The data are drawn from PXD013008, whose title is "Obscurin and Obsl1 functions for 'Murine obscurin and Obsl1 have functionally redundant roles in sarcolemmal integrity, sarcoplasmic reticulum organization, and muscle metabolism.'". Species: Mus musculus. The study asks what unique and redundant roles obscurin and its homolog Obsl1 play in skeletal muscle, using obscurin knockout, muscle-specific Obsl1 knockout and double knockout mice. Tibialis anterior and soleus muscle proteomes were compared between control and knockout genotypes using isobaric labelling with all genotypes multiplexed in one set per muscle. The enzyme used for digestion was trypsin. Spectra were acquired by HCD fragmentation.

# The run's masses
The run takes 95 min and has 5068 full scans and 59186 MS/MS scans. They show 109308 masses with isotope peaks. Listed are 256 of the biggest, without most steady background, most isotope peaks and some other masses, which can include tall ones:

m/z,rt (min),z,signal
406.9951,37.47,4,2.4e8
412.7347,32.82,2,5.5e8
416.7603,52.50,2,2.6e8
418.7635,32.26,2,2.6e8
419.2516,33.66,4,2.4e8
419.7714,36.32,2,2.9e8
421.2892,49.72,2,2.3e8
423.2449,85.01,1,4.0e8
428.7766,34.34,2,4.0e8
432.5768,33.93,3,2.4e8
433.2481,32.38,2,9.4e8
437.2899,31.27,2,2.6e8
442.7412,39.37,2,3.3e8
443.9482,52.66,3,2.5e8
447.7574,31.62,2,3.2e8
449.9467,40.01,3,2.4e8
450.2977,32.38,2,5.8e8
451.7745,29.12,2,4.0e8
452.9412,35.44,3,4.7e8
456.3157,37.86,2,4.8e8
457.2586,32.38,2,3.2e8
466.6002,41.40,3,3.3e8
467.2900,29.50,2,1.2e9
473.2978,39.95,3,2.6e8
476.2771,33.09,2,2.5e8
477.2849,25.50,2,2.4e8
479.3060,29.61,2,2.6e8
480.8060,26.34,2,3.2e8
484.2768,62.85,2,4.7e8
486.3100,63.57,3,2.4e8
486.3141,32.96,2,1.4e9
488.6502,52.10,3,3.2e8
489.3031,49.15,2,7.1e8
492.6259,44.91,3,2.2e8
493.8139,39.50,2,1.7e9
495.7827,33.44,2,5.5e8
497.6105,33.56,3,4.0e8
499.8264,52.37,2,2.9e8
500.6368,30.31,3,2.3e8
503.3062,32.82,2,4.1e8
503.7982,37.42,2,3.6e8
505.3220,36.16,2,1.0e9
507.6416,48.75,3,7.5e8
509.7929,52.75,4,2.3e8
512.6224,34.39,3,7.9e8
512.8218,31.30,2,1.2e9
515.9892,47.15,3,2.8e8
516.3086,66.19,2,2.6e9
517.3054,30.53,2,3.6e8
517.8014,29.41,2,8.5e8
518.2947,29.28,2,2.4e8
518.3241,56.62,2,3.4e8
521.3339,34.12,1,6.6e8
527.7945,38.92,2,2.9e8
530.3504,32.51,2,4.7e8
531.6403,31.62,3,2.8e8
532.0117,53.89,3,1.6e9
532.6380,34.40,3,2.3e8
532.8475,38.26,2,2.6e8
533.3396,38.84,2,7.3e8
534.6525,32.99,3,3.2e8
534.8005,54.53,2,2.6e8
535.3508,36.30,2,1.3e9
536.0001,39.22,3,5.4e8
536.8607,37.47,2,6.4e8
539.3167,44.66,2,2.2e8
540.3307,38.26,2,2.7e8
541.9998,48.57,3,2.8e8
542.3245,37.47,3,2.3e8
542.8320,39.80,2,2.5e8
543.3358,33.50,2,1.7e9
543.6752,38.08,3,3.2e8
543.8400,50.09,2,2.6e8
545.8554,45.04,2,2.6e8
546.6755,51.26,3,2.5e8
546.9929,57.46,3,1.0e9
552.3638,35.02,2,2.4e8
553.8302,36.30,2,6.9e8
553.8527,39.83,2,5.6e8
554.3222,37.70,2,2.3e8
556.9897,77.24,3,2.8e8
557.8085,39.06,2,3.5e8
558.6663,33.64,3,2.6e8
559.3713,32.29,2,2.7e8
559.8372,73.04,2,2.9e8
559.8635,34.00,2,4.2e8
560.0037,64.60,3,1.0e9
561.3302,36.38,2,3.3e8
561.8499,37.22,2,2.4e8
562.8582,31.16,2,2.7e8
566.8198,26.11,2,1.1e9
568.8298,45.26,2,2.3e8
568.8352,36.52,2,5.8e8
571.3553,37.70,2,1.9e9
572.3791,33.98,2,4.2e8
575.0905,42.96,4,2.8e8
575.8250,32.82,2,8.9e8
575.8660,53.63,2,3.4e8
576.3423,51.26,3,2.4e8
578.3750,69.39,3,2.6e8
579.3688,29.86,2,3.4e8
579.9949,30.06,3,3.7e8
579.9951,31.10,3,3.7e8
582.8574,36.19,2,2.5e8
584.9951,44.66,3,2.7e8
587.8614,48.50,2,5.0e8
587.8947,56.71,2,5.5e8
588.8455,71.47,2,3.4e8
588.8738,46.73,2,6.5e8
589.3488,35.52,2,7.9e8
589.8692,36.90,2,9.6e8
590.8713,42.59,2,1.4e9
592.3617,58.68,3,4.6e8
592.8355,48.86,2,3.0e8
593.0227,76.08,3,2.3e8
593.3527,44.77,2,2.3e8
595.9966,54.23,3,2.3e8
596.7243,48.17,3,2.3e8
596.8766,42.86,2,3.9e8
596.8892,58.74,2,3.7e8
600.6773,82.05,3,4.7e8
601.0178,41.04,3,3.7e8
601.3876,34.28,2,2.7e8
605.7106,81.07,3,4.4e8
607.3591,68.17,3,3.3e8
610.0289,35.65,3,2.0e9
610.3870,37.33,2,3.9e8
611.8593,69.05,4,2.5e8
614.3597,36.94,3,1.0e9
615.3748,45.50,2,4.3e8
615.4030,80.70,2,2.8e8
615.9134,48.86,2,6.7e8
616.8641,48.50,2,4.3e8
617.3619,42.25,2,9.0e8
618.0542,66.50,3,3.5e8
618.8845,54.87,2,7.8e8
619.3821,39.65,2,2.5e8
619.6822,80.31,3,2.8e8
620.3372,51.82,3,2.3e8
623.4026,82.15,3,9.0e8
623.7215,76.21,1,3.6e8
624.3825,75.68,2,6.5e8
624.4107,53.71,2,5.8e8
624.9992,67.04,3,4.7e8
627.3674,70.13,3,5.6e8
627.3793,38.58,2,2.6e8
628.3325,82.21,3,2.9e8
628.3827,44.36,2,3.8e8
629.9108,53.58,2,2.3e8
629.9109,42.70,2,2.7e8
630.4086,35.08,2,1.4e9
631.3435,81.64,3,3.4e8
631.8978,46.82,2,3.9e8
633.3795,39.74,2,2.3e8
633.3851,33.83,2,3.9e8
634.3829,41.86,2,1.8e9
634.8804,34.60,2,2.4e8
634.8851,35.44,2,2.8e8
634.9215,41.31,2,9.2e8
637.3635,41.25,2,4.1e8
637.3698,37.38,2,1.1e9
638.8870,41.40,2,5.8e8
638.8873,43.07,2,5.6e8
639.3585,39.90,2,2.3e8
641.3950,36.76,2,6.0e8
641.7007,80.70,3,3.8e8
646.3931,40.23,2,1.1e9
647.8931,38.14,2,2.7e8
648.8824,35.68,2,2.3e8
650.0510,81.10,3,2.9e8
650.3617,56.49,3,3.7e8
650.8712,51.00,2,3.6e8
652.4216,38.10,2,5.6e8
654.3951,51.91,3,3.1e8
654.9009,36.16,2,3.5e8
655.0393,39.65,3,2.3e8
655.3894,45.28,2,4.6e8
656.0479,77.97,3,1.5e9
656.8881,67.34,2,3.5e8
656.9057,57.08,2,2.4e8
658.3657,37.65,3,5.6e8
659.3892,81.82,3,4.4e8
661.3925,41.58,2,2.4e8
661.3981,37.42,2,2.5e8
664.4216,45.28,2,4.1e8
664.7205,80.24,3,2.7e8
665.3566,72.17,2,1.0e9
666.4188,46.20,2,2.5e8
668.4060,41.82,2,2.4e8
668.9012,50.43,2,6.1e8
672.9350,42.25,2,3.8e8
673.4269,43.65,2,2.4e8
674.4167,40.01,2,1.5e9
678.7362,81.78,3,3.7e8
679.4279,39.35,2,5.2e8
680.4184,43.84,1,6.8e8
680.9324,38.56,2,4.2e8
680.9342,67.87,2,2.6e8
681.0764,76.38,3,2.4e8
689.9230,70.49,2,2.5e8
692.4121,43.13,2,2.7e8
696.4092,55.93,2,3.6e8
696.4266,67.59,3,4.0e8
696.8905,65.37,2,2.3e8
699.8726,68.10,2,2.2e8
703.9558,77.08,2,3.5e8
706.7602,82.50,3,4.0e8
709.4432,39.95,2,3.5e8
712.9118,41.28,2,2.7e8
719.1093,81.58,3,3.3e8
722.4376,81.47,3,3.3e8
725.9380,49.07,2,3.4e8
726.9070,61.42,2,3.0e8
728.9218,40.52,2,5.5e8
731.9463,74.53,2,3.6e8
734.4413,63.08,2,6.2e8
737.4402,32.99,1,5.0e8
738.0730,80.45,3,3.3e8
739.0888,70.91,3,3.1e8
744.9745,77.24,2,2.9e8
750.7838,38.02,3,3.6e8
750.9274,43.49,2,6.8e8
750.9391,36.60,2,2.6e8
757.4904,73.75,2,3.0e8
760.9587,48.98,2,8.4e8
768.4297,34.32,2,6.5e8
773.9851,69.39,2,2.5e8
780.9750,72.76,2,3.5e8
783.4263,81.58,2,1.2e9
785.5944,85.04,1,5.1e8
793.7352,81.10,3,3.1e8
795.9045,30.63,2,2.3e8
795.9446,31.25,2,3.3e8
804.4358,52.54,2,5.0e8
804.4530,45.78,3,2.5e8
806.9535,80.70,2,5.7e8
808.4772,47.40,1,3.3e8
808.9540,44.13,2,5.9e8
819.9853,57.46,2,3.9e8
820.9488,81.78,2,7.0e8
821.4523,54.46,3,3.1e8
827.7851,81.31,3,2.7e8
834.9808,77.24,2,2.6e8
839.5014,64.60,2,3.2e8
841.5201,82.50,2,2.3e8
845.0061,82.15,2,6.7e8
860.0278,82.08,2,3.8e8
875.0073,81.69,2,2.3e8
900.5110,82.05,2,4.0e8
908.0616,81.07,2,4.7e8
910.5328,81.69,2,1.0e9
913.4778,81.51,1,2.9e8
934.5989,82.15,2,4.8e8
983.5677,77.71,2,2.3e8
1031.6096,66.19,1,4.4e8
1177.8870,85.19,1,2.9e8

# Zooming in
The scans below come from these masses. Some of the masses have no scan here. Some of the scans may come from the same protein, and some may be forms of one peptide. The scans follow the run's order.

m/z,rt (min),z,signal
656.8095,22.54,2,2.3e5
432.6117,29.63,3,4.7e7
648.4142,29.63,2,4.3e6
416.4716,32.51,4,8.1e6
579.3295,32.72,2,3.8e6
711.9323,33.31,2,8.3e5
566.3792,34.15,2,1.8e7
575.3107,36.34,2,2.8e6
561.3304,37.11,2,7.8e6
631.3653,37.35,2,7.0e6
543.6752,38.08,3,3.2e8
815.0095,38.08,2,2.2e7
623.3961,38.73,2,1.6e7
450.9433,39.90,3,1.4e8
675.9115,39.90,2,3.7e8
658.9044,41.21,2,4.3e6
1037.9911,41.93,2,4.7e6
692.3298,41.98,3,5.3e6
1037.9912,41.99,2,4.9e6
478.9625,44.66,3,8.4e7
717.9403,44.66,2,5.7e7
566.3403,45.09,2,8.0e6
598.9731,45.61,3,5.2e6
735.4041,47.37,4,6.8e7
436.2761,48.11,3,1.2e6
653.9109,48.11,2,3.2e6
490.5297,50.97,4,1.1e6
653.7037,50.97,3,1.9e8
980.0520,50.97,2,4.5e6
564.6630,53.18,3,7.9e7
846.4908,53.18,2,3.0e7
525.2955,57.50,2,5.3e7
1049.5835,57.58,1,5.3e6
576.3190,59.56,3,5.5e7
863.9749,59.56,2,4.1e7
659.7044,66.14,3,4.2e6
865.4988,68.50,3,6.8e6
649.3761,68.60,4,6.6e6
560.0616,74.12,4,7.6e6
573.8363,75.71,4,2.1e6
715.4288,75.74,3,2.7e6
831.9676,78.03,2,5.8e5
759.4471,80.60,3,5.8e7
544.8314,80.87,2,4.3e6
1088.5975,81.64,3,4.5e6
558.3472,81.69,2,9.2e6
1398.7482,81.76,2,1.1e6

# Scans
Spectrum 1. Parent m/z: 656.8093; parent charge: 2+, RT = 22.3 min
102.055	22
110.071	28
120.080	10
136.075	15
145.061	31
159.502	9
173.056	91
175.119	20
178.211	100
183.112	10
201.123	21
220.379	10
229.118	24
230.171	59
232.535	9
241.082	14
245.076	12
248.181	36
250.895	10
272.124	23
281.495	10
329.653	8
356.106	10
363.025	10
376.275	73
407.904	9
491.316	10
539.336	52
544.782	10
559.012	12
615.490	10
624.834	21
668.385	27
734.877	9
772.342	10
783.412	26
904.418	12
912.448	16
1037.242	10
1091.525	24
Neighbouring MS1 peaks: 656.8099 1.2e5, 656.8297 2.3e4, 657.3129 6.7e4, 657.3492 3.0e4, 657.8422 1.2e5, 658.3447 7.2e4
Peptide candidates: no reliable match

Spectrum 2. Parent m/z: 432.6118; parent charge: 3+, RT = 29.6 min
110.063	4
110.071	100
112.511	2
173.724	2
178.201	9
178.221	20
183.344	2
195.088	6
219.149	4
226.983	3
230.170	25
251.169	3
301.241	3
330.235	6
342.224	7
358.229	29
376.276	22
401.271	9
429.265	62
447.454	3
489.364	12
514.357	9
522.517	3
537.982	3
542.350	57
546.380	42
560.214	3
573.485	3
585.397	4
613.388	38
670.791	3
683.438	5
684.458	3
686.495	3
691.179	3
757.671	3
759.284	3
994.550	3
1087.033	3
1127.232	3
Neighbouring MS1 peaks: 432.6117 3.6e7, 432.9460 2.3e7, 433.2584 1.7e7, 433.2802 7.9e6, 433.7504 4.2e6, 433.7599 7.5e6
Peptide candidates: {"(tmt)-QALAHGLK(tmt)": 0.99}
Labelled peaks: 110.071 immonium H, 429.265 b2, 542.350 b3, 546.380 y3, 613.388 b4, 358.229 b1, 230.170 intact tag, 376.276 y1, 489.364 y2, 514.357 a3, 401.271 a2, 342.224 y4²⁺, 330.235 a1, 195.088 internal HG, 683.438 y4, 585.397 a4

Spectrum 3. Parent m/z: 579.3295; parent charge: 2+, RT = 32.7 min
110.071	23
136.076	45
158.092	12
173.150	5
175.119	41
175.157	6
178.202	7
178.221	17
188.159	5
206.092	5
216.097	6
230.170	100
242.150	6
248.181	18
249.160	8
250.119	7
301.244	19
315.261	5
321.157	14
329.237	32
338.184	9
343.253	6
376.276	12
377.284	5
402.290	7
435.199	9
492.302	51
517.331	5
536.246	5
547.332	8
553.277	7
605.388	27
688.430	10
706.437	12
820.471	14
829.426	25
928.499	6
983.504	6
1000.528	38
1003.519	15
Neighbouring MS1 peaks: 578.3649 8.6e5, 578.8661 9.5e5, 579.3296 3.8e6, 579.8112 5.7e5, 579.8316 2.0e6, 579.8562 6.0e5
Peptide candidates: {"(tmt)-VYITNYR": 0.99}
Labelled peaks: 230.170 intact tag, 492.302 b2, 136.076 immonium Y, 175.119 y1, 329.237 b1, 605.388 b3, 829.426 y6, 301.244 a1, 820.471 b5, 321.157 y2-NH3, 158.092 y1-NH3, 706.437 b4, 688.430 b4-H2O, 435.199 y3-NH3, 338.184 y2, 553.277 y4, 216.097 internal TN, 536.246 y4-NH3

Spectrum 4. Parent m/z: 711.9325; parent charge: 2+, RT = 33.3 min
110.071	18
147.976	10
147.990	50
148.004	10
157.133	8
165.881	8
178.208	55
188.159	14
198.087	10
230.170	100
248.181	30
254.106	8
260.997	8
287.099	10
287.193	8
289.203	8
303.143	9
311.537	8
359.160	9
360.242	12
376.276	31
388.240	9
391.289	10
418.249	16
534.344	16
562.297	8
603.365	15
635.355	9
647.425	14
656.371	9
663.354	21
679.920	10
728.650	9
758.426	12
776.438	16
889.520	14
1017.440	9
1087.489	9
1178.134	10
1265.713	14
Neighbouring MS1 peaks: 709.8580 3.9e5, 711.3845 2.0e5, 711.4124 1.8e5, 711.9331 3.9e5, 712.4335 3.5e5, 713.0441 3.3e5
Peptide candidates: {"(tmt)-GTSSTILSAK(tmt)": 0.99}
Labelled peaks: 230.170 intact tag, 376.276 y1, 663.354 b5, 776.438 b6, 534.344 y3, 889.520 b7, 647.425 y4, 758.426 b6-H2O, 360.242 a2, 635.355 a5, 388.240 b2, 562.297 b4, 287.193 b1

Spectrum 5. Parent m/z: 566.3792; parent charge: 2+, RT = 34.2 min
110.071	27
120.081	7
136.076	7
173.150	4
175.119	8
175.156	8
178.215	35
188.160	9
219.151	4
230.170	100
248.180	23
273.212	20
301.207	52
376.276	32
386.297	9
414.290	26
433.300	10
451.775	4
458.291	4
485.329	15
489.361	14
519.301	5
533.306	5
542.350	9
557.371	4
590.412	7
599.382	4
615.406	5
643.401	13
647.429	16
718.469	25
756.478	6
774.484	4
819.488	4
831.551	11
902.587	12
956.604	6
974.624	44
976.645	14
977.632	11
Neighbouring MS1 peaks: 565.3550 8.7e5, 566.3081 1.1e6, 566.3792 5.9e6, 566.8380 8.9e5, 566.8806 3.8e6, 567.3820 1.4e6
Peptide candidates: {"(tmt)-AIAGTLK(tmt)": 0.99}
Labelled peaks: 230.170 intact tag, 301.207 b1, 376.276 y1, 414.290 b2, 718.469 y5, 273.212 a1, 647.429 y4, 485.329 b3, 489.361 y2, 643.401 b5, 831.551 y6, 542.350 b4, 386.297 a2, 590.412 y3, 756.478 b6, 615.406 a5, 557.371 p-H2O²⁺

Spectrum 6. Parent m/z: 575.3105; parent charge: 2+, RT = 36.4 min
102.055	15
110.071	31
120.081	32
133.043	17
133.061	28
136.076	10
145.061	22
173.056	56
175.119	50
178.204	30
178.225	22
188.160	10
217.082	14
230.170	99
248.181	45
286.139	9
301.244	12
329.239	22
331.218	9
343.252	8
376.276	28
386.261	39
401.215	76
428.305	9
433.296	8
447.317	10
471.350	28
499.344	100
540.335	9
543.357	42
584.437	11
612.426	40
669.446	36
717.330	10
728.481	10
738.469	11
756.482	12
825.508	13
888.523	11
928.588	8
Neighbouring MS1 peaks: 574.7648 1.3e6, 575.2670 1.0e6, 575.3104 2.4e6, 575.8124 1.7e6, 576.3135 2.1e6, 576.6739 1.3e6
Peptide candidates: {"(tmt)-VGLIGSC(cam)TN": 0.99}
Labelled peaks: 499.344 b3, 230.170 intact tag, 612.426 b4, 386.261 b2, 669.446 b5, 133.061 y1, 471.350 a3, 329.239 b1, 133.043 immonium C(cam), 217.082 y2-NH3, 756.482 b6, 301.244 a1, 584.437 a4, 738.469 b6-H2O

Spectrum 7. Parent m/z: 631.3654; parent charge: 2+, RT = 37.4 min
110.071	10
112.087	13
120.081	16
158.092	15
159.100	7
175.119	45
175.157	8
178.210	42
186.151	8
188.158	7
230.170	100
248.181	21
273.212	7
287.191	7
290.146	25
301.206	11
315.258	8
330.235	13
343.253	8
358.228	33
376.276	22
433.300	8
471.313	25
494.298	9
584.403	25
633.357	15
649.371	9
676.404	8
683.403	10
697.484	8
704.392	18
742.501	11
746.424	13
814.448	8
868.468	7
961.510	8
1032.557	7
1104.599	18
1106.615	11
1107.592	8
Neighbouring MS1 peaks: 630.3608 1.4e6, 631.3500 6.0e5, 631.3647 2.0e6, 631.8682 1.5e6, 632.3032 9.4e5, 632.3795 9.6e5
Peptide candidates: {"(tmt)-AFANALAQAR": 0.99}
Labelled peaks: 230.170 intact tag, 175.119 y1, 704.392 b5, 120.081 immonium F, 158.092 y1-NH3, 633.357 b4, 112.087 immonium R-NH3, 301.206 b1, 814.448 y8, 961.510 y9, 273.212 a1

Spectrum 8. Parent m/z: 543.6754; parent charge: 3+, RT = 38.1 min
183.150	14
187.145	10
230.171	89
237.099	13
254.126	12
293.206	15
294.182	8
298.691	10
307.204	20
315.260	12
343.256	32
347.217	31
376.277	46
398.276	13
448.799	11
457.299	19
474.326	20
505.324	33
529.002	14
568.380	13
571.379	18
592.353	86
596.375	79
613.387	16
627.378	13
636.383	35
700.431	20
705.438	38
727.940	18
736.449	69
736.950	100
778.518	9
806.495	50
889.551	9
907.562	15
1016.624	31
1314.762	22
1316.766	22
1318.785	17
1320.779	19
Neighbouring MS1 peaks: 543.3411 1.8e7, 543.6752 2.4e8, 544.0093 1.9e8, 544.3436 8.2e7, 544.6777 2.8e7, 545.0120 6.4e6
Peptide candidates: {"(tmt)-LNRPLTLSEK(tmt)": 0.99}
Labelled peaks: 230.171 intact tag, 592.353 y3, 596.375 b3-NH3, 376.277 y1, 705.438 y4, 505.324 y2, 343.256 b1, 1016.624 y7, 347.217 b4-NH3²⁺, 307.204 b3²⁺, 457.299 b2, 907.562 b6-NH3, 627.378 b9²⁺, 315.260 a1, 298.691 b3-NH3²⁺

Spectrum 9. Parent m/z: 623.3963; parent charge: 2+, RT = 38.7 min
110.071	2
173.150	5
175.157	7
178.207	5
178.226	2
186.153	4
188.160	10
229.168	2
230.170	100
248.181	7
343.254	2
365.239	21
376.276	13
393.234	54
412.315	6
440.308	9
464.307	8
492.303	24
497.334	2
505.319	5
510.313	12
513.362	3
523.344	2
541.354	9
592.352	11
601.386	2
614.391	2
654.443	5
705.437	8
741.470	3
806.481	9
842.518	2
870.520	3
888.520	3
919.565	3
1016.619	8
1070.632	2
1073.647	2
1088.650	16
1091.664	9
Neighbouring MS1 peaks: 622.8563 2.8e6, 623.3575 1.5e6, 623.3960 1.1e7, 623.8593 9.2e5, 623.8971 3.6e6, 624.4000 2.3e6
Compared with scan 8, this peptide measures about 383.23 Da lighter. The peaks in common include that scan's y1, y2, y3 and y4.
Peptide candidates: {"(tmt)-PLTLSEK(tmt)": 0.99}
Labelled peaks: 230.170 intact tag, 376.276 y1, 592.352 y3, 541.354 b3, 440.308 b2, 806.481 y5, 705.437 y4, 412.315 a2, 505.319 y2, 654.443 b4, 870.520 b6, 741.470 b5, 919.565 y6, 513.362 a3, 523.344 b3-H2O, 614.391 p-H2O²⁺, 842.518 a6

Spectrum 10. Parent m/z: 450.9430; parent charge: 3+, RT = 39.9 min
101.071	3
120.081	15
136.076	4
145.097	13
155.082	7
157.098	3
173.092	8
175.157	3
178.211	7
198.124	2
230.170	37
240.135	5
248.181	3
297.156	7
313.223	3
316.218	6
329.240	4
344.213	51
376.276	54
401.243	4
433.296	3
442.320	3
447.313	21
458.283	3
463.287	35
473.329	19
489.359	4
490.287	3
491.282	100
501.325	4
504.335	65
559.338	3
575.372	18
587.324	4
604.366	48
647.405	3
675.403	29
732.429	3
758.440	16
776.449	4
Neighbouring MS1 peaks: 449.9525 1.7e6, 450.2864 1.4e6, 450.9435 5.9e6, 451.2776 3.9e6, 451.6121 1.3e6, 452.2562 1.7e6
Peptide candidates: {"(tmt)-NFLATAGAK(tmt)": 0.99}
Labelled peaks: 491.282 b2, 504.335 y3, 376.276 y1, 344.213 b1, 604.366 b3, 230.170 intact tag, 463.287 a2, 675.403 b4, 447.313 y2, 575.372 y4, 758.440 b5-H2O, 120.081 immonium F, 145.097 internal AT-CO, 173.092 internal AT, 155.082 internal AT-H2O, 316.218 a1, 776.449 b5, 647.405 a4

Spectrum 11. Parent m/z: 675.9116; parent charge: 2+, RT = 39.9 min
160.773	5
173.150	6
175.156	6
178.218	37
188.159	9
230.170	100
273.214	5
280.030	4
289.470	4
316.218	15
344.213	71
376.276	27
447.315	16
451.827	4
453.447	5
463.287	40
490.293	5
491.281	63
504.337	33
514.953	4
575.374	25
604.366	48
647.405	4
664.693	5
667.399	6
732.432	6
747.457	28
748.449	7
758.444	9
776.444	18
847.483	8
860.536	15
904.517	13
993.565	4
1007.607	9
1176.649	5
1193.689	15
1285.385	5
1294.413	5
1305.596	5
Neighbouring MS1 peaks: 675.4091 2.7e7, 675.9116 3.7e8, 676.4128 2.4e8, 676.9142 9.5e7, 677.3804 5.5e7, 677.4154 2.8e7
The same neutral mass as scan 10, at another charge and at about the same time. The peaks in common include scan 10's b1, b2, b3, b5, y1, y2, y3 and y4.
Peptide candidates: {"(tmt)-NFLATAGAK(tmt)": 0.99}
Labelled peaks: 230.170 intact tag, 344.213 b1, 491.281 b2, 604.366 b3, 463.287 a2, 504.337 y3, 747.457 y6, 376.276 y1, 575.374 y4, 776.444 b5, 447.315 y2, 316.218 a1, 860.536 y7, 904.517 b7, 1007.607 y8, 758.444 b5-H2O, 847.483 b6, 667.399 p-NH3²⁺

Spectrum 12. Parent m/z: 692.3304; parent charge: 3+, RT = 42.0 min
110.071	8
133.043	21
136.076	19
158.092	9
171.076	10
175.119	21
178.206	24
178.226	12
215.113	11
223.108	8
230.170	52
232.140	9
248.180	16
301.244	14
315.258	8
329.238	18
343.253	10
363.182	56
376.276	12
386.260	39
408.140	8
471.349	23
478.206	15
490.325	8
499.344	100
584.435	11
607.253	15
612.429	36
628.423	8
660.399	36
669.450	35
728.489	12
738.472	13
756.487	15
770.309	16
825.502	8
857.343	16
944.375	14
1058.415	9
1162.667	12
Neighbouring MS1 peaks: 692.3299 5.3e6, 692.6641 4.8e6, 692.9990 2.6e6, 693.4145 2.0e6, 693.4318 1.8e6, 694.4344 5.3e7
Compared with scan 6, the neutral mass is about 925.36 Da heavier. The peaks in common include scan 6's b1, b2, b3, b4, b5 and b6. Moved by the same mass: scan 6's y1 to 1058.415 (y9 here).
Peptide candidates: {"(tmt)-VGLIGSC(cam)TNSSYEDMGR": 0.99}
Labelled peaks: 499.344 b3, 363.182 y3, 230.170 intact tag, 386.260 b2, 612.429 b4, 669.450 b5, 471.349 a3, 175.119 y1, 133.043 immonium C(cam), 136.076 immonium Y, 329.238 b1, 857.343 y7, 770.309 y6, 478.206 y4, 756.487 b6, 607.253 y5, 301.244 a1, 944.375 y8, 738.472 b6-H2O, 728.489 a6, 215.113 y2-NH3, 584.435 a4, 158.092 y1-NH3, 232.140 y2, 1058.415 y9, 408.140 internal YED

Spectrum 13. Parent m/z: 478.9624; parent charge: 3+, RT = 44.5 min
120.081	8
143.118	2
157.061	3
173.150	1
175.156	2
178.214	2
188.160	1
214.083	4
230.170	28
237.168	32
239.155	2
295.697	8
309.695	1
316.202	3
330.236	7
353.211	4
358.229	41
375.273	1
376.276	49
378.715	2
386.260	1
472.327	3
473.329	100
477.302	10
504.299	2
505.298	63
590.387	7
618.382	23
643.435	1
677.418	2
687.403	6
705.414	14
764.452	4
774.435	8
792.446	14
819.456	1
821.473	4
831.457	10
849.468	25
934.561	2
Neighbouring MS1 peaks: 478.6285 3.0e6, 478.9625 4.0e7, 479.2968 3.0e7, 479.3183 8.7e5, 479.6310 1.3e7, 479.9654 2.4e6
Peptide candidates: {"(tmt)-QFISSGLPK(tmt)": 0.99}
Labelled peaks: 473.329 y2, 505.298 b2, 376.276 y1, 358.229 b1, 237.168 y2²⁺, 230.170 intact tag, 849.468 b6, 618.382 b3, 705.414 b4, 792.446 b5, 831.457 b6-H2O, 477.302 a2, 120.081 immonium F, 774.435 b5-H2O, 330.236 a1, 590.387 a3, 687.403 b4-H2O, 764.452 a5, 821.473 a6, 677.418 a4, 643.435 y4

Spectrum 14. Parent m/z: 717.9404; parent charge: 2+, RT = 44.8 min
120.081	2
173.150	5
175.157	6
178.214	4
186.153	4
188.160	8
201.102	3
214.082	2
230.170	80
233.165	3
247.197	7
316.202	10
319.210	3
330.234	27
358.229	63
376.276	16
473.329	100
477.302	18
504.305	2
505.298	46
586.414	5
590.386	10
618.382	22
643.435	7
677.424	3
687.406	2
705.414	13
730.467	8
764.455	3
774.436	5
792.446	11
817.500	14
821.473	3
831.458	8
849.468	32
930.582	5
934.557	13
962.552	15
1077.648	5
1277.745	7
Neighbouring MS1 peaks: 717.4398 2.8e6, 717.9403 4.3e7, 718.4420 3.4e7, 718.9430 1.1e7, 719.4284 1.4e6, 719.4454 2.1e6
The same neutral mass as scan 13, in a different charge state and at about the same time. Recurring here: scan 13's b2, b3, b4, b5, b6, y1, y2 and y4.
Peptide candidates: {"(tmt)-QFISSGLPK(tmt)": 0.99}
Labelled peaks: 473.329 y2, 230.170 intact tag, 358.229 b1, 505.298 b2, 849.468 b6, 330.234 a1, 618.382 b3, 477.302 a2, 376.276 y1, 962.552 b7, 817.500 y6, 705.414 b4, 934.557 a7, 792.446 b5, 590.386 a3, 831.458 b6-H2O, 730.467 y5, 643.435 y4, 930.582 y7, 1077.648 y8, 774.436 b5-H2O, 586.414 y3, 821.473 a6, 764.455 a5, 120.081 immonium F, 687.406 b4-H2O

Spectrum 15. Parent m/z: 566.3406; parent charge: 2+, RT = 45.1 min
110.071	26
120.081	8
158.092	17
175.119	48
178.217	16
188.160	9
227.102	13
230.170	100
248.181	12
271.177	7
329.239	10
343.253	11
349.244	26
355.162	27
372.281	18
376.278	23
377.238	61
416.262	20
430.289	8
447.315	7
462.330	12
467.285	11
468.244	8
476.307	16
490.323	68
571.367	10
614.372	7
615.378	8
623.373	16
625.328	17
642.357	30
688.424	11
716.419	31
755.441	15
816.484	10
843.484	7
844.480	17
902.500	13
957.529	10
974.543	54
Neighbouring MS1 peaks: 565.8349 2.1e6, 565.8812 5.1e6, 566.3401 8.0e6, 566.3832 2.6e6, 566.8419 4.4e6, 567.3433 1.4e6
Peptide candidates: {"(tmt)-FLPEQLR": 0.99}
Labelled peaks: 230.170 intact tag, 490.323 b2, 377.238 b1, 175.119 y1, 716.419 b4, 642.357 y5, 355.162 internal PEQ, 349.244 a1, 416.262 y3, 158.092 y1-NH3, 625.328 y5-NH3, 844.480 b5, 755.441 y6, 227.102 internal PE, 462.330 a2, 688.424 a4, 816.484 a5, 468.244 internal LPEQ, 120.081 immonium F, 271.177 y2-NH3

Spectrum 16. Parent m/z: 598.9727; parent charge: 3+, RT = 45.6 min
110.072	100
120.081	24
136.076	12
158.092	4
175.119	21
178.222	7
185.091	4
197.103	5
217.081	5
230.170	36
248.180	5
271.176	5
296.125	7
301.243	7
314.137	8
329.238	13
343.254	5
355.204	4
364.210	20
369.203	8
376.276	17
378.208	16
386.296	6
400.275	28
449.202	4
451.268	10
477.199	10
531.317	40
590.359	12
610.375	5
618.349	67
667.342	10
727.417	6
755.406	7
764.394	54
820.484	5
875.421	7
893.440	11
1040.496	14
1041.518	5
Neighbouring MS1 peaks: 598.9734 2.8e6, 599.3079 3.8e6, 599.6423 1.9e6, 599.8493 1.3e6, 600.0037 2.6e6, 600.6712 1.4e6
Peptide candidates: {"(tmt)-VAMSHFEPSEYIR": 0.99}
Labelled peaks: 110.072 immonium H, 618.349 b4, 764.394 y6, 531.317 b3, 230.170 intact tag, 400.275 b2, 120.081 immonium F, 175.119 y1, 378.208 b5²⁺, 1040.496 y8, 329.238 b1, 136.076 immonium Y, 893.440 y7, 451.268 y3, 667.342 y5, 477.199 internal PSEY, 369.203 b5-H2O²⁺, 314.137 internal EPS, 755.406 b5, 296.125 internal EPS-H2O, 875.421 y7-H2O, 301.243 a1, 727.417 a5, 271.176 y2-NH3, 217.081 internal SE, 158.092 y1-NH3, 185.091 internal PS

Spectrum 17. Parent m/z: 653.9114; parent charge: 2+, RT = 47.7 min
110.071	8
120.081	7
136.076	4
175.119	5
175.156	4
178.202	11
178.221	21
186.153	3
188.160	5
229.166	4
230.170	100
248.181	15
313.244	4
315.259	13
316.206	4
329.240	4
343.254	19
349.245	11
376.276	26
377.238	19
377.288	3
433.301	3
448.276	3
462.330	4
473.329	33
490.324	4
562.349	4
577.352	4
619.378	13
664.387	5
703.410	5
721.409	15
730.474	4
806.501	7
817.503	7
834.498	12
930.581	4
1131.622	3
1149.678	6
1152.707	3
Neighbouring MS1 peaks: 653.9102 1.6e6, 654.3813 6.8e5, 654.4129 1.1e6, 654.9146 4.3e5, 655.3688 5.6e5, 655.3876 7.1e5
Compared with scan 13, the neutral mass is about 128.06 Da lighter. The peaks in common include scan 13's y1 and y2. Shifted by that mass: scan 13's b2 to 377.238 (b1 here), b3 to 490.324 (b2 here), b4 to 577.352 (b3 here), b5 to 664.387 (b4 here), b6 to 721.409 (b5 here).
Peptide candidates: {"(tmt)-FISSGLPK(tmt)": 0.99}
Labelled peaks: 230.170 intact tag, 473.329 y2, 376.276 y1, 377.238 b1, 721.409 b5, 834.498 b6, 349.245 a1, 120.081 immonium F, 817.503 y6, 806.501 a6, 664.387 b4, 703.410 b5-H2O, 490.324 b2, 462.330 a2, 930.581 y7, 577.352 b3, 730.474 y5

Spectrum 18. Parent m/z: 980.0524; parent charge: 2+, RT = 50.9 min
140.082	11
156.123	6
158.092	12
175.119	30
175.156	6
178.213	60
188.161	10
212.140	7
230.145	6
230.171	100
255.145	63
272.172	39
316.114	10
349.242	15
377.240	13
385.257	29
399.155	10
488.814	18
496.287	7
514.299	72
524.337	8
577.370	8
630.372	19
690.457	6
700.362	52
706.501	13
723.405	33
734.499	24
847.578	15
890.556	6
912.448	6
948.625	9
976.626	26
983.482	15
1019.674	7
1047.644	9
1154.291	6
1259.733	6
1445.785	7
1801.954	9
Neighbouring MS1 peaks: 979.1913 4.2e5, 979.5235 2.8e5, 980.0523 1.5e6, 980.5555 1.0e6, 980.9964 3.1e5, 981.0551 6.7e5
Peptide candidates: {"(tmt)-FK(tmt)LEAPDADELPR": 0.99}
Labelled peaks: 230.171 intact tag, 514.299 y4, 255.145 y2-NH3, 700.362 y6, 272.172 y2, 723.405 b9²⁺, 175.119 y1, 385.257 y3, 976.626 b4, 734.499 b2, 630.372 b7²⁺, 349.242 a1, 983.482 y9, 847.578 b3, 377.240 b1, 706.501 a2, 158.092 y1-NH3, 399.155 internal PDAD, 316.114 internal ADE, 948.625 a4, 496.287 y4-H2O, 912.448 y8, 1259.733 b7

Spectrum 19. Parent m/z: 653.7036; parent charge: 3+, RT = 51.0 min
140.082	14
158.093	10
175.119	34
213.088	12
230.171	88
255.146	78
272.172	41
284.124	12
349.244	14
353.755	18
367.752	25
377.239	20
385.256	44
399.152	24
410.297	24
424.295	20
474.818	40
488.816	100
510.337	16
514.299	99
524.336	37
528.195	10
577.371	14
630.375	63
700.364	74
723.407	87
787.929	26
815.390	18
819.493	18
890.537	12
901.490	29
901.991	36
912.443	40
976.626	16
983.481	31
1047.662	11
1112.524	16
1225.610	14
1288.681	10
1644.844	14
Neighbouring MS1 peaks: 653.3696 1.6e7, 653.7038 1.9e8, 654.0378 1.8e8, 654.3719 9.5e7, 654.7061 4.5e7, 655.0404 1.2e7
Same neutral mass as scan 18, in a different charge state and at about the same time. Recurring here: scan 18's b9²⁺, y1, y2, y3, y4, y6, y8 and y9.
Peptide candidates: {"(tmt)-FK(tmt)LEAPDADELPR": 0.99}
Labelled peaks: 488.816 b4²⁺, 514.299 y4, 230.171 intact tag, 723.407 b9²⁺, 255.146 y2-NH3, 700.364 y6, 630.375 b7²⁺, 385.256 y3, 272.172 y2, 912.443 y8, 524.336 b5²⁺, 175.119 y1, 983.481 y9, 787.929 b10²⁺, 367.752 b2²⁺, 399.152 internal PDAD, 424.295 b3²⁺, 377.239 b1, 815.390 y7, 976.626 b4, 1112.524 y10, 349.244 a1, 1225.610 y11, 284.124 internal APD, 213.088 internal PD, 1047.662 b5, 158.093 y1-NH3, 528.195 internal PDADE

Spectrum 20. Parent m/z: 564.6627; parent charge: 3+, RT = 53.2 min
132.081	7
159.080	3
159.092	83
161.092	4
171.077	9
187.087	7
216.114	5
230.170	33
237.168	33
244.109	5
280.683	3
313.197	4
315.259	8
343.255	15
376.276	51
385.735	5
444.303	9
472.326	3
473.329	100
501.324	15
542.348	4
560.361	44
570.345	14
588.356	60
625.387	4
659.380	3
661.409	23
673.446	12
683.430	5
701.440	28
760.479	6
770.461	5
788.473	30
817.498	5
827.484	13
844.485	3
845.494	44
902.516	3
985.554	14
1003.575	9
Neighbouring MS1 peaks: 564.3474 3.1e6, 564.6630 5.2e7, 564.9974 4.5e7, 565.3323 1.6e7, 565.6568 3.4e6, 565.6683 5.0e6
Peptide candidates: {"(tmt)-LTGSLSGWTSPK(tmt)": 0.99}
Labelled peaks: 473.329 y2, 159.092 immonium W, 588.356 b4, 376.276 y1, 845.494 b7, 560.361 y3, 230.170 intact tag, 237.168 y2²⁺, 788.473 b6, 701.440 b5, 661.409 y4, 501.324 b3, 343.255 b1, 570.345 b4-H2O, 827.484 b7-H2O, 673.446 a5, 444.303 b2, 315.259 a1, 760.479 a6, 770.461 b6-H2O, 244.109 internal GW, 216.114 internal GW-CO, 683.430 b5-H2O, 817.498 a7, 542.348 y3-H2O, 280.683 y3²⁺

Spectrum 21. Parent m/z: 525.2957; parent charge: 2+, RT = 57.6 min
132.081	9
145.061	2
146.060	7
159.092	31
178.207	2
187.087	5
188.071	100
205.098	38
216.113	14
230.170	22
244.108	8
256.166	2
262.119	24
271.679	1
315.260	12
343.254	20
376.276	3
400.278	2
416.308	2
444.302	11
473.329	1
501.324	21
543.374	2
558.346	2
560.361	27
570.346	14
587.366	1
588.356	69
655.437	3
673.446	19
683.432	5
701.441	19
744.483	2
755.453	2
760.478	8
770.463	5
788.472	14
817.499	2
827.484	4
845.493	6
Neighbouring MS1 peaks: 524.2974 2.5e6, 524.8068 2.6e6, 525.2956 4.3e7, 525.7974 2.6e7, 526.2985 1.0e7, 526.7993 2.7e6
Relative to scan 20, the neutral mass is about 642.39 Da lighter. Recurring here: that scan's b1, b2, b3, b4, b5, b6 and b7.
Peptide candidates: {"(tmt)-LTGSLSGW": 0.99}
Labelled peaks: 588.356 b4, 205.098 y1, 159.092 immonium W, 560.361 a4, 262.119 y2, 230.170 intact tag, 501.324 b3, 343.254 b1, 701.441 b5, 673.446 a5, 570.346 b4-H2O, 788.472 b6, 315.260 a1, 444.302 b2, 244.108 y2-H2O, 760.478 a6, 845.493 b7, 683.432 b5-H2O, 770.463 b6-H2O, 187.087 y1-H2O, 827.484 b7-H2O, 817.499 a7, 145.061 internal GS, 416.308 a2, 473.329 a3

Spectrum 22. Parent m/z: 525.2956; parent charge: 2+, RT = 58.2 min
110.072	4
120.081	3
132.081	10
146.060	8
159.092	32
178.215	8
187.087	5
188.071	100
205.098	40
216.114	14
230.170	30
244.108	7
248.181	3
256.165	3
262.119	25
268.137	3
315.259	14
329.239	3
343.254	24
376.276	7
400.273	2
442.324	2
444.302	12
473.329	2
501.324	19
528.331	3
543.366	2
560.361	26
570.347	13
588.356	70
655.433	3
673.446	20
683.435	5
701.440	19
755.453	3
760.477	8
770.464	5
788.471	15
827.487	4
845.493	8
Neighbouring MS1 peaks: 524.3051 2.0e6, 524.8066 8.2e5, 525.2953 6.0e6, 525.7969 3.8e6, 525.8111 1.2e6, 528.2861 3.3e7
Same precursor as scan 21. Recurring here: scan 21's b2, b3, b4, b5, b6, b7, y1 and y2.
Peptide candidates: {"(tmt)-LTGSLSGW": 0.99}
Labelled peaks: 588.356 b4, 205.098 y1, 159.092 immonium W, 230.170 intact tag, 560.361 a4, 262.119 y2, 343.254 b1, 673.446 a5, 501.324 b3, 701.440 b5, 788.471 b6, 315.259 a1, 570.347 b4-H2O, 444.302 b2, 760.477 a6, 845.493 b7, 244.108 y2-H2O, 683.435 b5-H2O, 187.087 y1-H2O, 770.464 b6-H2O, 827.487 b7-H2O, 473.329 a3

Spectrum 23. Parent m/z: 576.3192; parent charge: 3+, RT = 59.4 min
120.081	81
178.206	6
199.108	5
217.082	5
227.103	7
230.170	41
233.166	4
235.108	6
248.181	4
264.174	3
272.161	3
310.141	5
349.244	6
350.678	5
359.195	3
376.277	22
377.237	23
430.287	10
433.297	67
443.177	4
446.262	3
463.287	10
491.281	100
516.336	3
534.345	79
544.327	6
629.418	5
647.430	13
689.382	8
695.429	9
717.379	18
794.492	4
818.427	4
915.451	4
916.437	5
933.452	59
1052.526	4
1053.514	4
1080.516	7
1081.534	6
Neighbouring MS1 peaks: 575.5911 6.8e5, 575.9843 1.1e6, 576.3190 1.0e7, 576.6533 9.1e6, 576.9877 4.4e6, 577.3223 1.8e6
Peptide candidates: {"(tmt)-FNPETDFLTGK(tmt)": 0.99}
Labelled peaks: 491.281 b2, 120.081 immonium F, 534.345 y3, 433.297 y2, 933.452 b6, 230.170 intact tag, 377.237 b1, 376.277 y1, 717.379 b4, 647.430 y4, 463.287 a2, 689.382 a4, 1080.516 b7, 227.103 internal PE, 349.244 a1, 217.082 internal TD, 629.418 y4-H2O, 199.108 internal PE-CO, 443.177 internal PETD, 915.451 b6-H2O, 794.492 y5, 818.427 b5, 1052.526 a7, 446.262 y6-H2O²⁺, 516.336 y3-H2O, 272.161 internal LTG

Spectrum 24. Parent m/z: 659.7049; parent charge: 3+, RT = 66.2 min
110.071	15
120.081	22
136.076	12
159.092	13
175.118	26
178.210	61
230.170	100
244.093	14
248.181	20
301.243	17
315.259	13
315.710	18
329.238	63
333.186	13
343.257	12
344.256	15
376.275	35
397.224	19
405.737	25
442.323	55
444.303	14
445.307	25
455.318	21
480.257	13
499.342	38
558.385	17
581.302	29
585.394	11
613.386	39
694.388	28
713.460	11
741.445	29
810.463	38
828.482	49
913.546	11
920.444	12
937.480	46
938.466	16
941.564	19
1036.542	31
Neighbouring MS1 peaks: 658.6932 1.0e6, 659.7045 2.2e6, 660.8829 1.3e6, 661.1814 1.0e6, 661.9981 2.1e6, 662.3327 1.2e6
Peptide candidates: {"(tmt)-VIGNQSLVNELTFSAR": 0.99}
Labelled peaks: 230.170 intact tag, 329.238 b1, 442.323 b2, 828.482 b6, 937.480 y8, 613.386 b4, 810.463 b6-H2O, 499.342 b3, 1036.542 y9, 581.302 y5, 741.445 b5, 694.388 y6, 175.118 y1, 120.081 immonium F, 941.564 b7, 301.243 a1, 244.093 internal NE, 333.186 y3, 480.257 y4, 920.444 y8-NH3, 585.394 a4

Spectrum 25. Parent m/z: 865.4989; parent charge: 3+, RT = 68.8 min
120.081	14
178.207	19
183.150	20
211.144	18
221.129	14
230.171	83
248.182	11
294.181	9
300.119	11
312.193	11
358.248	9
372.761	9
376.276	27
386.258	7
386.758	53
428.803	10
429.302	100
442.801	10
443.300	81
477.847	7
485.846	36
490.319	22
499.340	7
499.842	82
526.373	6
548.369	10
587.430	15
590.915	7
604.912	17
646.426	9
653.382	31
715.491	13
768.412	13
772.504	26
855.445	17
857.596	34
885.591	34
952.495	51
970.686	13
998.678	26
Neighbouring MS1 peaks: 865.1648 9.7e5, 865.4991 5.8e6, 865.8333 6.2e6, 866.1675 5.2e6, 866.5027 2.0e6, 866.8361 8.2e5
Peptide candidates: {"(tmt)-K(tmt)QGLLPLTFADPSDYNK(tmt)": 0.99}
Labelled peaks: 230.171 intact tag, 499.842 b5²⁺, 443.300 b4²⁺, 386.758 b3²⁺, 952.495 y6, 885.591 b4, 857.596 a4, 653.382 y3, 376.276 y1, 998.678 b5, 772.504 b3, 490.319 y2, 183.150 internal LP-CO, 211.144 internal LP, 604.912 b7²⁺, 855.445 y5, 587.430 b1, 120.081 immonium F, 970.686 a5, 768.412 y4, 715.491 b2, 312.193 internal PLT, 300.119 internal DPS, 548.369 b6²⁺, 646.426 b8-H2O²⁺, 294.181 internal PLT-H2O, 358.248 b2²⁺

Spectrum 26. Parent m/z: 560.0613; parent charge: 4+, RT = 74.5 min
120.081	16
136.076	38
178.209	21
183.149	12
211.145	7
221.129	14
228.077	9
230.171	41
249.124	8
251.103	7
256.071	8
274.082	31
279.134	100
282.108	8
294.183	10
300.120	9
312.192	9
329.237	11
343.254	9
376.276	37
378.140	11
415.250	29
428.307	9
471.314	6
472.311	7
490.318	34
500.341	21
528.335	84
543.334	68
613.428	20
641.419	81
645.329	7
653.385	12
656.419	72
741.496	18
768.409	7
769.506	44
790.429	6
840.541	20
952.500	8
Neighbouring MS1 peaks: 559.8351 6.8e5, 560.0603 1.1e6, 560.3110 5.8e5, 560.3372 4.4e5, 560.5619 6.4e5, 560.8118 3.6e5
Against scan 25, this peptide measures about 357.26 Da lighter. The peaks in common include that scan's y1, y2, y3, y4 and y6. Shifted by that mass: that scan's b3 to 415.250 (b2 here), b4 to 528.335 (b3 here), b5 to 641.419 (b4 here).
Peptide candidates: {"(tmt)-QGLLPLTFADPSDYNK(tmt)": 0.99}
Labelled peaks: 528.335 b3, 641.419 b4, 230.171 intact tag, 136.076 immonium Y, 376.276 y1, 490.318 y2, 415.250 b2, 500.341 a3, 613.428 a4, 120.081 immonium F, 653.385 y3, 294.183 internal PLT-H2O, 300.120 internal DPS, 312.192 internal PLT, 952.500 y6, 282.108 internal DPS-H2O, 645.329 internal PLTFAD, 472.311 y2-H2O, 768.409 y4

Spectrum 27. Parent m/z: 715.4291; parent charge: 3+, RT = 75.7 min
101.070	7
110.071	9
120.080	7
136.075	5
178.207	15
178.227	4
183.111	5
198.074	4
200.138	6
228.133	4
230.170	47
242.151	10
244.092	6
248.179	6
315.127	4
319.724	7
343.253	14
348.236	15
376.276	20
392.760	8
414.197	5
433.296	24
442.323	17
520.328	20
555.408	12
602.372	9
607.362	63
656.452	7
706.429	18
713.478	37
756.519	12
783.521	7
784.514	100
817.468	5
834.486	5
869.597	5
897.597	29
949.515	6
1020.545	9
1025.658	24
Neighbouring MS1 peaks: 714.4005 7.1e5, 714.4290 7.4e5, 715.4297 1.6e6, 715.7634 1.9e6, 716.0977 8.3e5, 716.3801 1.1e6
Peptide candidates: {"(tmt)-LVLTGAIQVADQVSSGK(tmt)": 0.99}
Labelled peaks: 784.514 b6, 607.362 y4, 230.170 intact tag, 713.478 b5, 897.597 b7, 433.296 y2, 1025.658 b8, 520.328 y3, 376.276 y1, 706.429 y5, 442.323 b2, 343.253 b1, 555.408 b3, 756.519 a6, 242.151 internal IQ, 1020.545 y8, 101.070 immonium Q, 656.452 b4, 200.138 internal QV-CO, 949.515 y7, 244.092 internal DQ, 869.597 a7, 817.468 y6-NH3, 414.197 internal QVAD, 834.486 y6, 228.133 internal QV, 315.127 internal ADQ

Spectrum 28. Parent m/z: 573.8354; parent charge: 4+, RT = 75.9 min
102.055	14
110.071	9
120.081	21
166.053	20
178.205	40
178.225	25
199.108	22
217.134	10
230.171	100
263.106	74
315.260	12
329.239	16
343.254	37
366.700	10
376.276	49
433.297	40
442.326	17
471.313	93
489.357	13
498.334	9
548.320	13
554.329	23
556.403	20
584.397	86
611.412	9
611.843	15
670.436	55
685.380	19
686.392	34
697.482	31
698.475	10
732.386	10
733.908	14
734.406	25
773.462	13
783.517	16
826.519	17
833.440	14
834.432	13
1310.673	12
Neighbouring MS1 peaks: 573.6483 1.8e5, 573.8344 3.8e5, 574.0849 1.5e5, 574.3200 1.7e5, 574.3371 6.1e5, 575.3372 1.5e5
Peptide candidates: {"(tmt)-LQLLEPFDK(tmt)W(ox)DGK(tmt)": 0.75, "something else": 0.25}
Labelled peaks: 230.171 intact tag, 471.313 b2, 584.397 b3, 376.276 y1, 433.297 y2, 343.254 b1, 697.482 b4, 554.329 y5²⁺, 120.081 immonium F, 556.403 a3, 685.380 y7²⁺, 826.519 b5, 611.843 y6²⁺, 733.908 y8²⁺, 102.055 immonium E, 548.320 y3, 315.260 a1, 732.386 y4-H2O, 366.700 y4-H2O²⁺

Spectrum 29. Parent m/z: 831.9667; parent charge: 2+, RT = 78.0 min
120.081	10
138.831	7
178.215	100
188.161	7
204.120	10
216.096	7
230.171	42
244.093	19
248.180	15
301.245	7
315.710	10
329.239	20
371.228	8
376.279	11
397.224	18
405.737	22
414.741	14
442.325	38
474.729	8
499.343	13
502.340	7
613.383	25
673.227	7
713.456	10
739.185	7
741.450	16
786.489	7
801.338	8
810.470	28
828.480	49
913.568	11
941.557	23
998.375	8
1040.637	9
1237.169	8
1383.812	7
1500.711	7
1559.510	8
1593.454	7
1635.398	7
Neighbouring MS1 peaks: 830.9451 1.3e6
Against scan 24, the neutral mass is about 314.17 Da lighter. Shared peaks include that scan's b1, b2, b3, b4, b5, b6 and b7.
Peptide candidates: {"(tmt)-VIGNQSLVNELTF": 0.99}
Labelled peaks: 828.480 b6, 230.171 intact tag, 442.325 b2, 810.470 b6-H2O, 613.383 b4, 941.557 b7, 329.239 b1, 741.450 b5, 499.343 b3, 913.568 a7, 713.456 a5, 120.081 immonium F, 1040.637 b8, 301.245 a1

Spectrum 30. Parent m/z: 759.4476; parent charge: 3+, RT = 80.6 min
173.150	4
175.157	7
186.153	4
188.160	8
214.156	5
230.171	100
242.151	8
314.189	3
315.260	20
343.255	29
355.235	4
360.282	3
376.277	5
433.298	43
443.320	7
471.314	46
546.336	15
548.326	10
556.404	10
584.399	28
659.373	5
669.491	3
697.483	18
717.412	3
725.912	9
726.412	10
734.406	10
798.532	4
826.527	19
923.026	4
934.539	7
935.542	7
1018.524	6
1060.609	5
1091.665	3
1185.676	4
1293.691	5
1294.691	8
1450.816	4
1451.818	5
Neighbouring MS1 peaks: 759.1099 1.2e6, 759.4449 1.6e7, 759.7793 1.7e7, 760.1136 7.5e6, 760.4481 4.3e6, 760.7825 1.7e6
Peptide candidates: {"(tmt)-LQLLEPFDK(tmt)WDGK(tmt)": 0.99}
Labelled peaks: 230.171 intact tag, 471.314 b2, 433.298 y2, 343.255 b1, 584.399 b3, 315.260 a1, 826.527 b5, 697.483 b4, 546.336 y5²⁺, 556.404 a3, 548.326 y3, 734.406 y4, 726.412 y8²⁺ M+1, 725.912 y8²⁺, 242.151 internal QL, 443.320 a2, 1018.524 internal PFDK(tmt)WD, 214.156 internal QL-CO, 659.373 internal DK(tmt)W, 376.277 y1, 1451.818 y8 M+1, 798.532 a5, 355.235 internal QLL, 1185.676 b8, 1450.816 y8, 669.491 a4, 717.412 internal PFDK(tmt), 1091.665 y5

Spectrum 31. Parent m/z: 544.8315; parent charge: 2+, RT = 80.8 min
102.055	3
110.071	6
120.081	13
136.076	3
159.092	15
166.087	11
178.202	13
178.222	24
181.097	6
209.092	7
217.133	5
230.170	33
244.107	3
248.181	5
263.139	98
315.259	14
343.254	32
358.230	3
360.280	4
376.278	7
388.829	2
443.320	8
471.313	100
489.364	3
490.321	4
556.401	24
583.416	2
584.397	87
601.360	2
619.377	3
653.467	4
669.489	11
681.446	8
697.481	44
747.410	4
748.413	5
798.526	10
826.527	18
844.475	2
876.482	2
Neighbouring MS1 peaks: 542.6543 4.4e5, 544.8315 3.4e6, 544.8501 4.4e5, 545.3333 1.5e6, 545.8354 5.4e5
Against scan 30, the neutral mass is about 1187.67 Da lighter. The peaks in common include scan 30's b1, b2, b3, b4 and b5. Shifted by that mass: that scan's y8 to 263.139 (y2 here).
Peptide candidates: {"(tmt)-LQLLEPF": 0.98}
Labelled peaks: 471.313 b2, 263.139 y2, 584.397 b3, 697.481 b4, 230.170 intact tag, 343.254 b1, 556.401 a3, 826.527 b5, 315.259 a1, 120.081 immonium F, 166.087 y1, 669.489 a4, 798.526 a5, 443.320 a2, 102.055 immonium E

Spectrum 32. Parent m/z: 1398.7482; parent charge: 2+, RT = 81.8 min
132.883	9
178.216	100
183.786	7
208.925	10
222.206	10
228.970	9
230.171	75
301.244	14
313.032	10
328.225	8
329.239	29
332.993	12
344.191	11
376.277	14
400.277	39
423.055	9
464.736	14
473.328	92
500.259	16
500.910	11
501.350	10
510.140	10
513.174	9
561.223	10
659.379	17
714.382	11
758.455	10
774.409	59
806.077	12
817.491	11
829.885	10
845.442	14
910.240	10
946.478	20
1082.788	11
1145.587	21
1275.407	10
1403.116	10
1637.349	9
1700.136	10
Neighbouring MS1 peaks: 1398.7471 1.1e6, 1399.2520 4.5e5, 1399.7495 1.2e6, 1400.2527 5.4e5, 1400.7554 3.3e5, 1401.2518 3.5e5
Relative to scan 14, the neutral mass is about 1361.62 Da heavier. Recurring here: scan 14's y1, y2 and y6.
Peptide candidates: {"(tmt)-VAMQDATAQMAMLQFISSGLPK(tmt)": 0.90}
Labelled peaks: 473.328 y2, 230.171 intact tag, 774.409 b5, 400.277 b2, 329.239 b1, 1145.587 b9, 946.478 b7, 659.379 b4, 376.277 y1, 301.244 a1, 845.442 b6, 817.491 y6

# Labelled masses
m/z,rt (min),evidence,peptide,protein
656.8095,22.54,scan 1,unknown,-
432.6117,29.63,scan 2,(tmt)-QALAHGLK(tmt),Aco2
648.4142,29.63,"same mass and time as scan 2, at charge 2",(tmt)-QALAHGLK(tmt),Aco2
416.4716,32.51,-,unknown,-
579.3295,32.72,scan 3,(tmt)-VYITNYR,Mtm1
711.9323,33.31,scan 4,(tmt)-GTSSTILSAK(tmt),Mrpl37
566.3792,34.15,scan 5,(tmt)-AIAGTLK(tmt),Aco2 (or a close relative)
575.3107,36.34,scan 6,(tmt)-VGLIGSC(cam)TN,Aco2
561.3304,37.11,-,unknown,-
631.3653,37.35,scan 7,(tmt)-AFANALAQAR,Mrpl37
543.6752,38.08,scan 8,(tmt)-LNRPLTLSEK(tmt),Aco2
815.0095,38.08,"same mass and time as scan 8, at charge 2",(tmt)-LNRPLTLSEK(tmt),Aco2
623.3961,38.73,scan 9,(tmt)-PLTLSEK(tmt),Aco2
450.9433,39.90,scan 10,(tmt)-NFLATAGAK(tmt),Aco2
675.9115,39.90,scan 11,(tmt)-NFLATAGAK(tmt),Aco2
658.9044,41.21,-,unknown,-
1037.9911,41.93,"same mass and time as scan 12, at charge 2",(tmt)-VGLIGSC(cam)TNSSYEDMGR,Aco2
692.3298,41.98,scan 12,(tmt)-VGLIGSC(cam)TNSSYEDMGR,Aco2
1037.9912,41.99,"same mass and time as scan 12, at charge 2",(tmt)-VGLIGSC(cam)TNSSYEDMGR,Aco2
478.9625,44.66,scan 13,(tmt)-QFISSGLPK(tmt),Aco2
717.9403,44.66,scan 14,(tmt)-QFISSGLPK(tmt),Aco2
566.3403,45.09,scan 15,(tmt)-FLPEQLR,Mrpl37
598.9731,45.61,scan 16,(tmt)-VAMSHFEPSEYIR,Aco2
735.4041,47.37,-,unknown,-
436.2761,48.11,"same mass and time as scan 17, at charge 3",(tmt)-FISSGLPK(tmt),Aco2
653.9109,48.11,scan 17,(tmt)-FISSGLPK(tmt),Aco2
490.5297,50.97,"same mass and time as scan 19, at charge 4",(tmt)-FK(tmt)LEAPDADELPR,Aco2
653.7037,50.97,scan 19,(tmt)-FK(tmt)LEAPDADELPR,Aco2
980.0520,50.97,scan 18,(tmt)-FK(tmt)LEAPDADELPR,Aco2
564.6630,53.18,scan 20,(tmt)-LTGSLSGWTSPK(tmt),Aco2
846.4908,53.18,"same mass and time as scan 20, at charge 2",(tmt)-LTGSLSGWTSPK(tmt),Aco2
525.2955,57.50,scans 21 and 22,(tmt)-LTGSLSGW,Aco2
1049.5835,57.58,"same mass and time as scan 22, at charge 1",(tmt)-LTGSLSGW,Aco2
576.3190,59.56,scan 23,(tmt)-FNPETDFLTGK(tmt),Aco2
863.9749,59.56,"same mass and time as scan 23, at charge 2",(tmt)-FNPETDFLTGK(tmt),Aco2
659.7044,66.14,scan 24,(tmt)-VIGNQSLVNELTFSAR,Ech1
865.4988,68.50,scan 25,(tmt)-K(tmt)QGLLPLTFADPSDYNK(tmt),Aco2
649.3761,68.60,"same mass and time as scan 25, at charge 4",(tmt)-K(tmt)QGLLPLTFADPSDYNK(tmt),Aco2
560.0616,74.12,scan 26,(tmt)-QGLLPLTFADPSDYNK(tmt),Aco2
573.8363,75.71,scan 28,(tmt)-LQLLEPFDK(tmt)W(ox)DGK(tmt) (uncertain),"Aco2, if the peptide is right"
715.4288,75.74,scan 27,(tmt)-LVLTGAIQVADQVSSGK(tmt),Mtm1
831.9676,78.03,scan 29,(tmt)-VIGNQSLVNELTF,Ech1
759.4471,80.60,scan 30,(tmt)-LQLLEPFDK(tmt)WDGK(tmt),Aco2
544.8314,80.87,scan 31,(tmt)-LQLLEPF,Aco2
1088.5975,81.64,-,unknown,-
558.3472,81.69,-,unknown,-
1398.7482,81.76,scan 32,(tmt)-VAMQDATAQMAMLQFISSGLPK(tmt),Aco2

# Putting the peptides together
- Scans 2, 5, 6, 8, 9, 10, 11, 12, 13, 14, 16, 17, 18, 19, 20, 21, 22, 23, 25, 26, 30, 31 and 32: 19 peptides of Aconitate hydratase, mitochondrial (Aco2, Q99KI0). These scans cover residues 32-44, 59-68, 96-117, 152-160, 234-245, 379-395, 402-409, 500-517, 522-534, 565-577 and 701-717 of its 780 residues. 1 of the peptides could also come from a close relative. Scan 28 may belong here too.
- Scans 3 and 27: 2 peptides of Myotubularin (Mtm1, Q9Z2C5). These scans cover residues 63-69 and 352-368 of its 603 residues.
- Scans 4, 7 and 15: 3 peptides of Large ribosomal subunit protein mL37 (Mrpl37, Q921S7). These scans cover residues 224-233, 304-310 and 317-326 of its 423 residues.
- Scans 24 and 29: 2 peptides of Delta(3,5)-Delta(2,4)-dienoyl-CoA isomerase, mitochondrial (Ech1, O35459). These scans cover residues 214-229 of its 327 residues.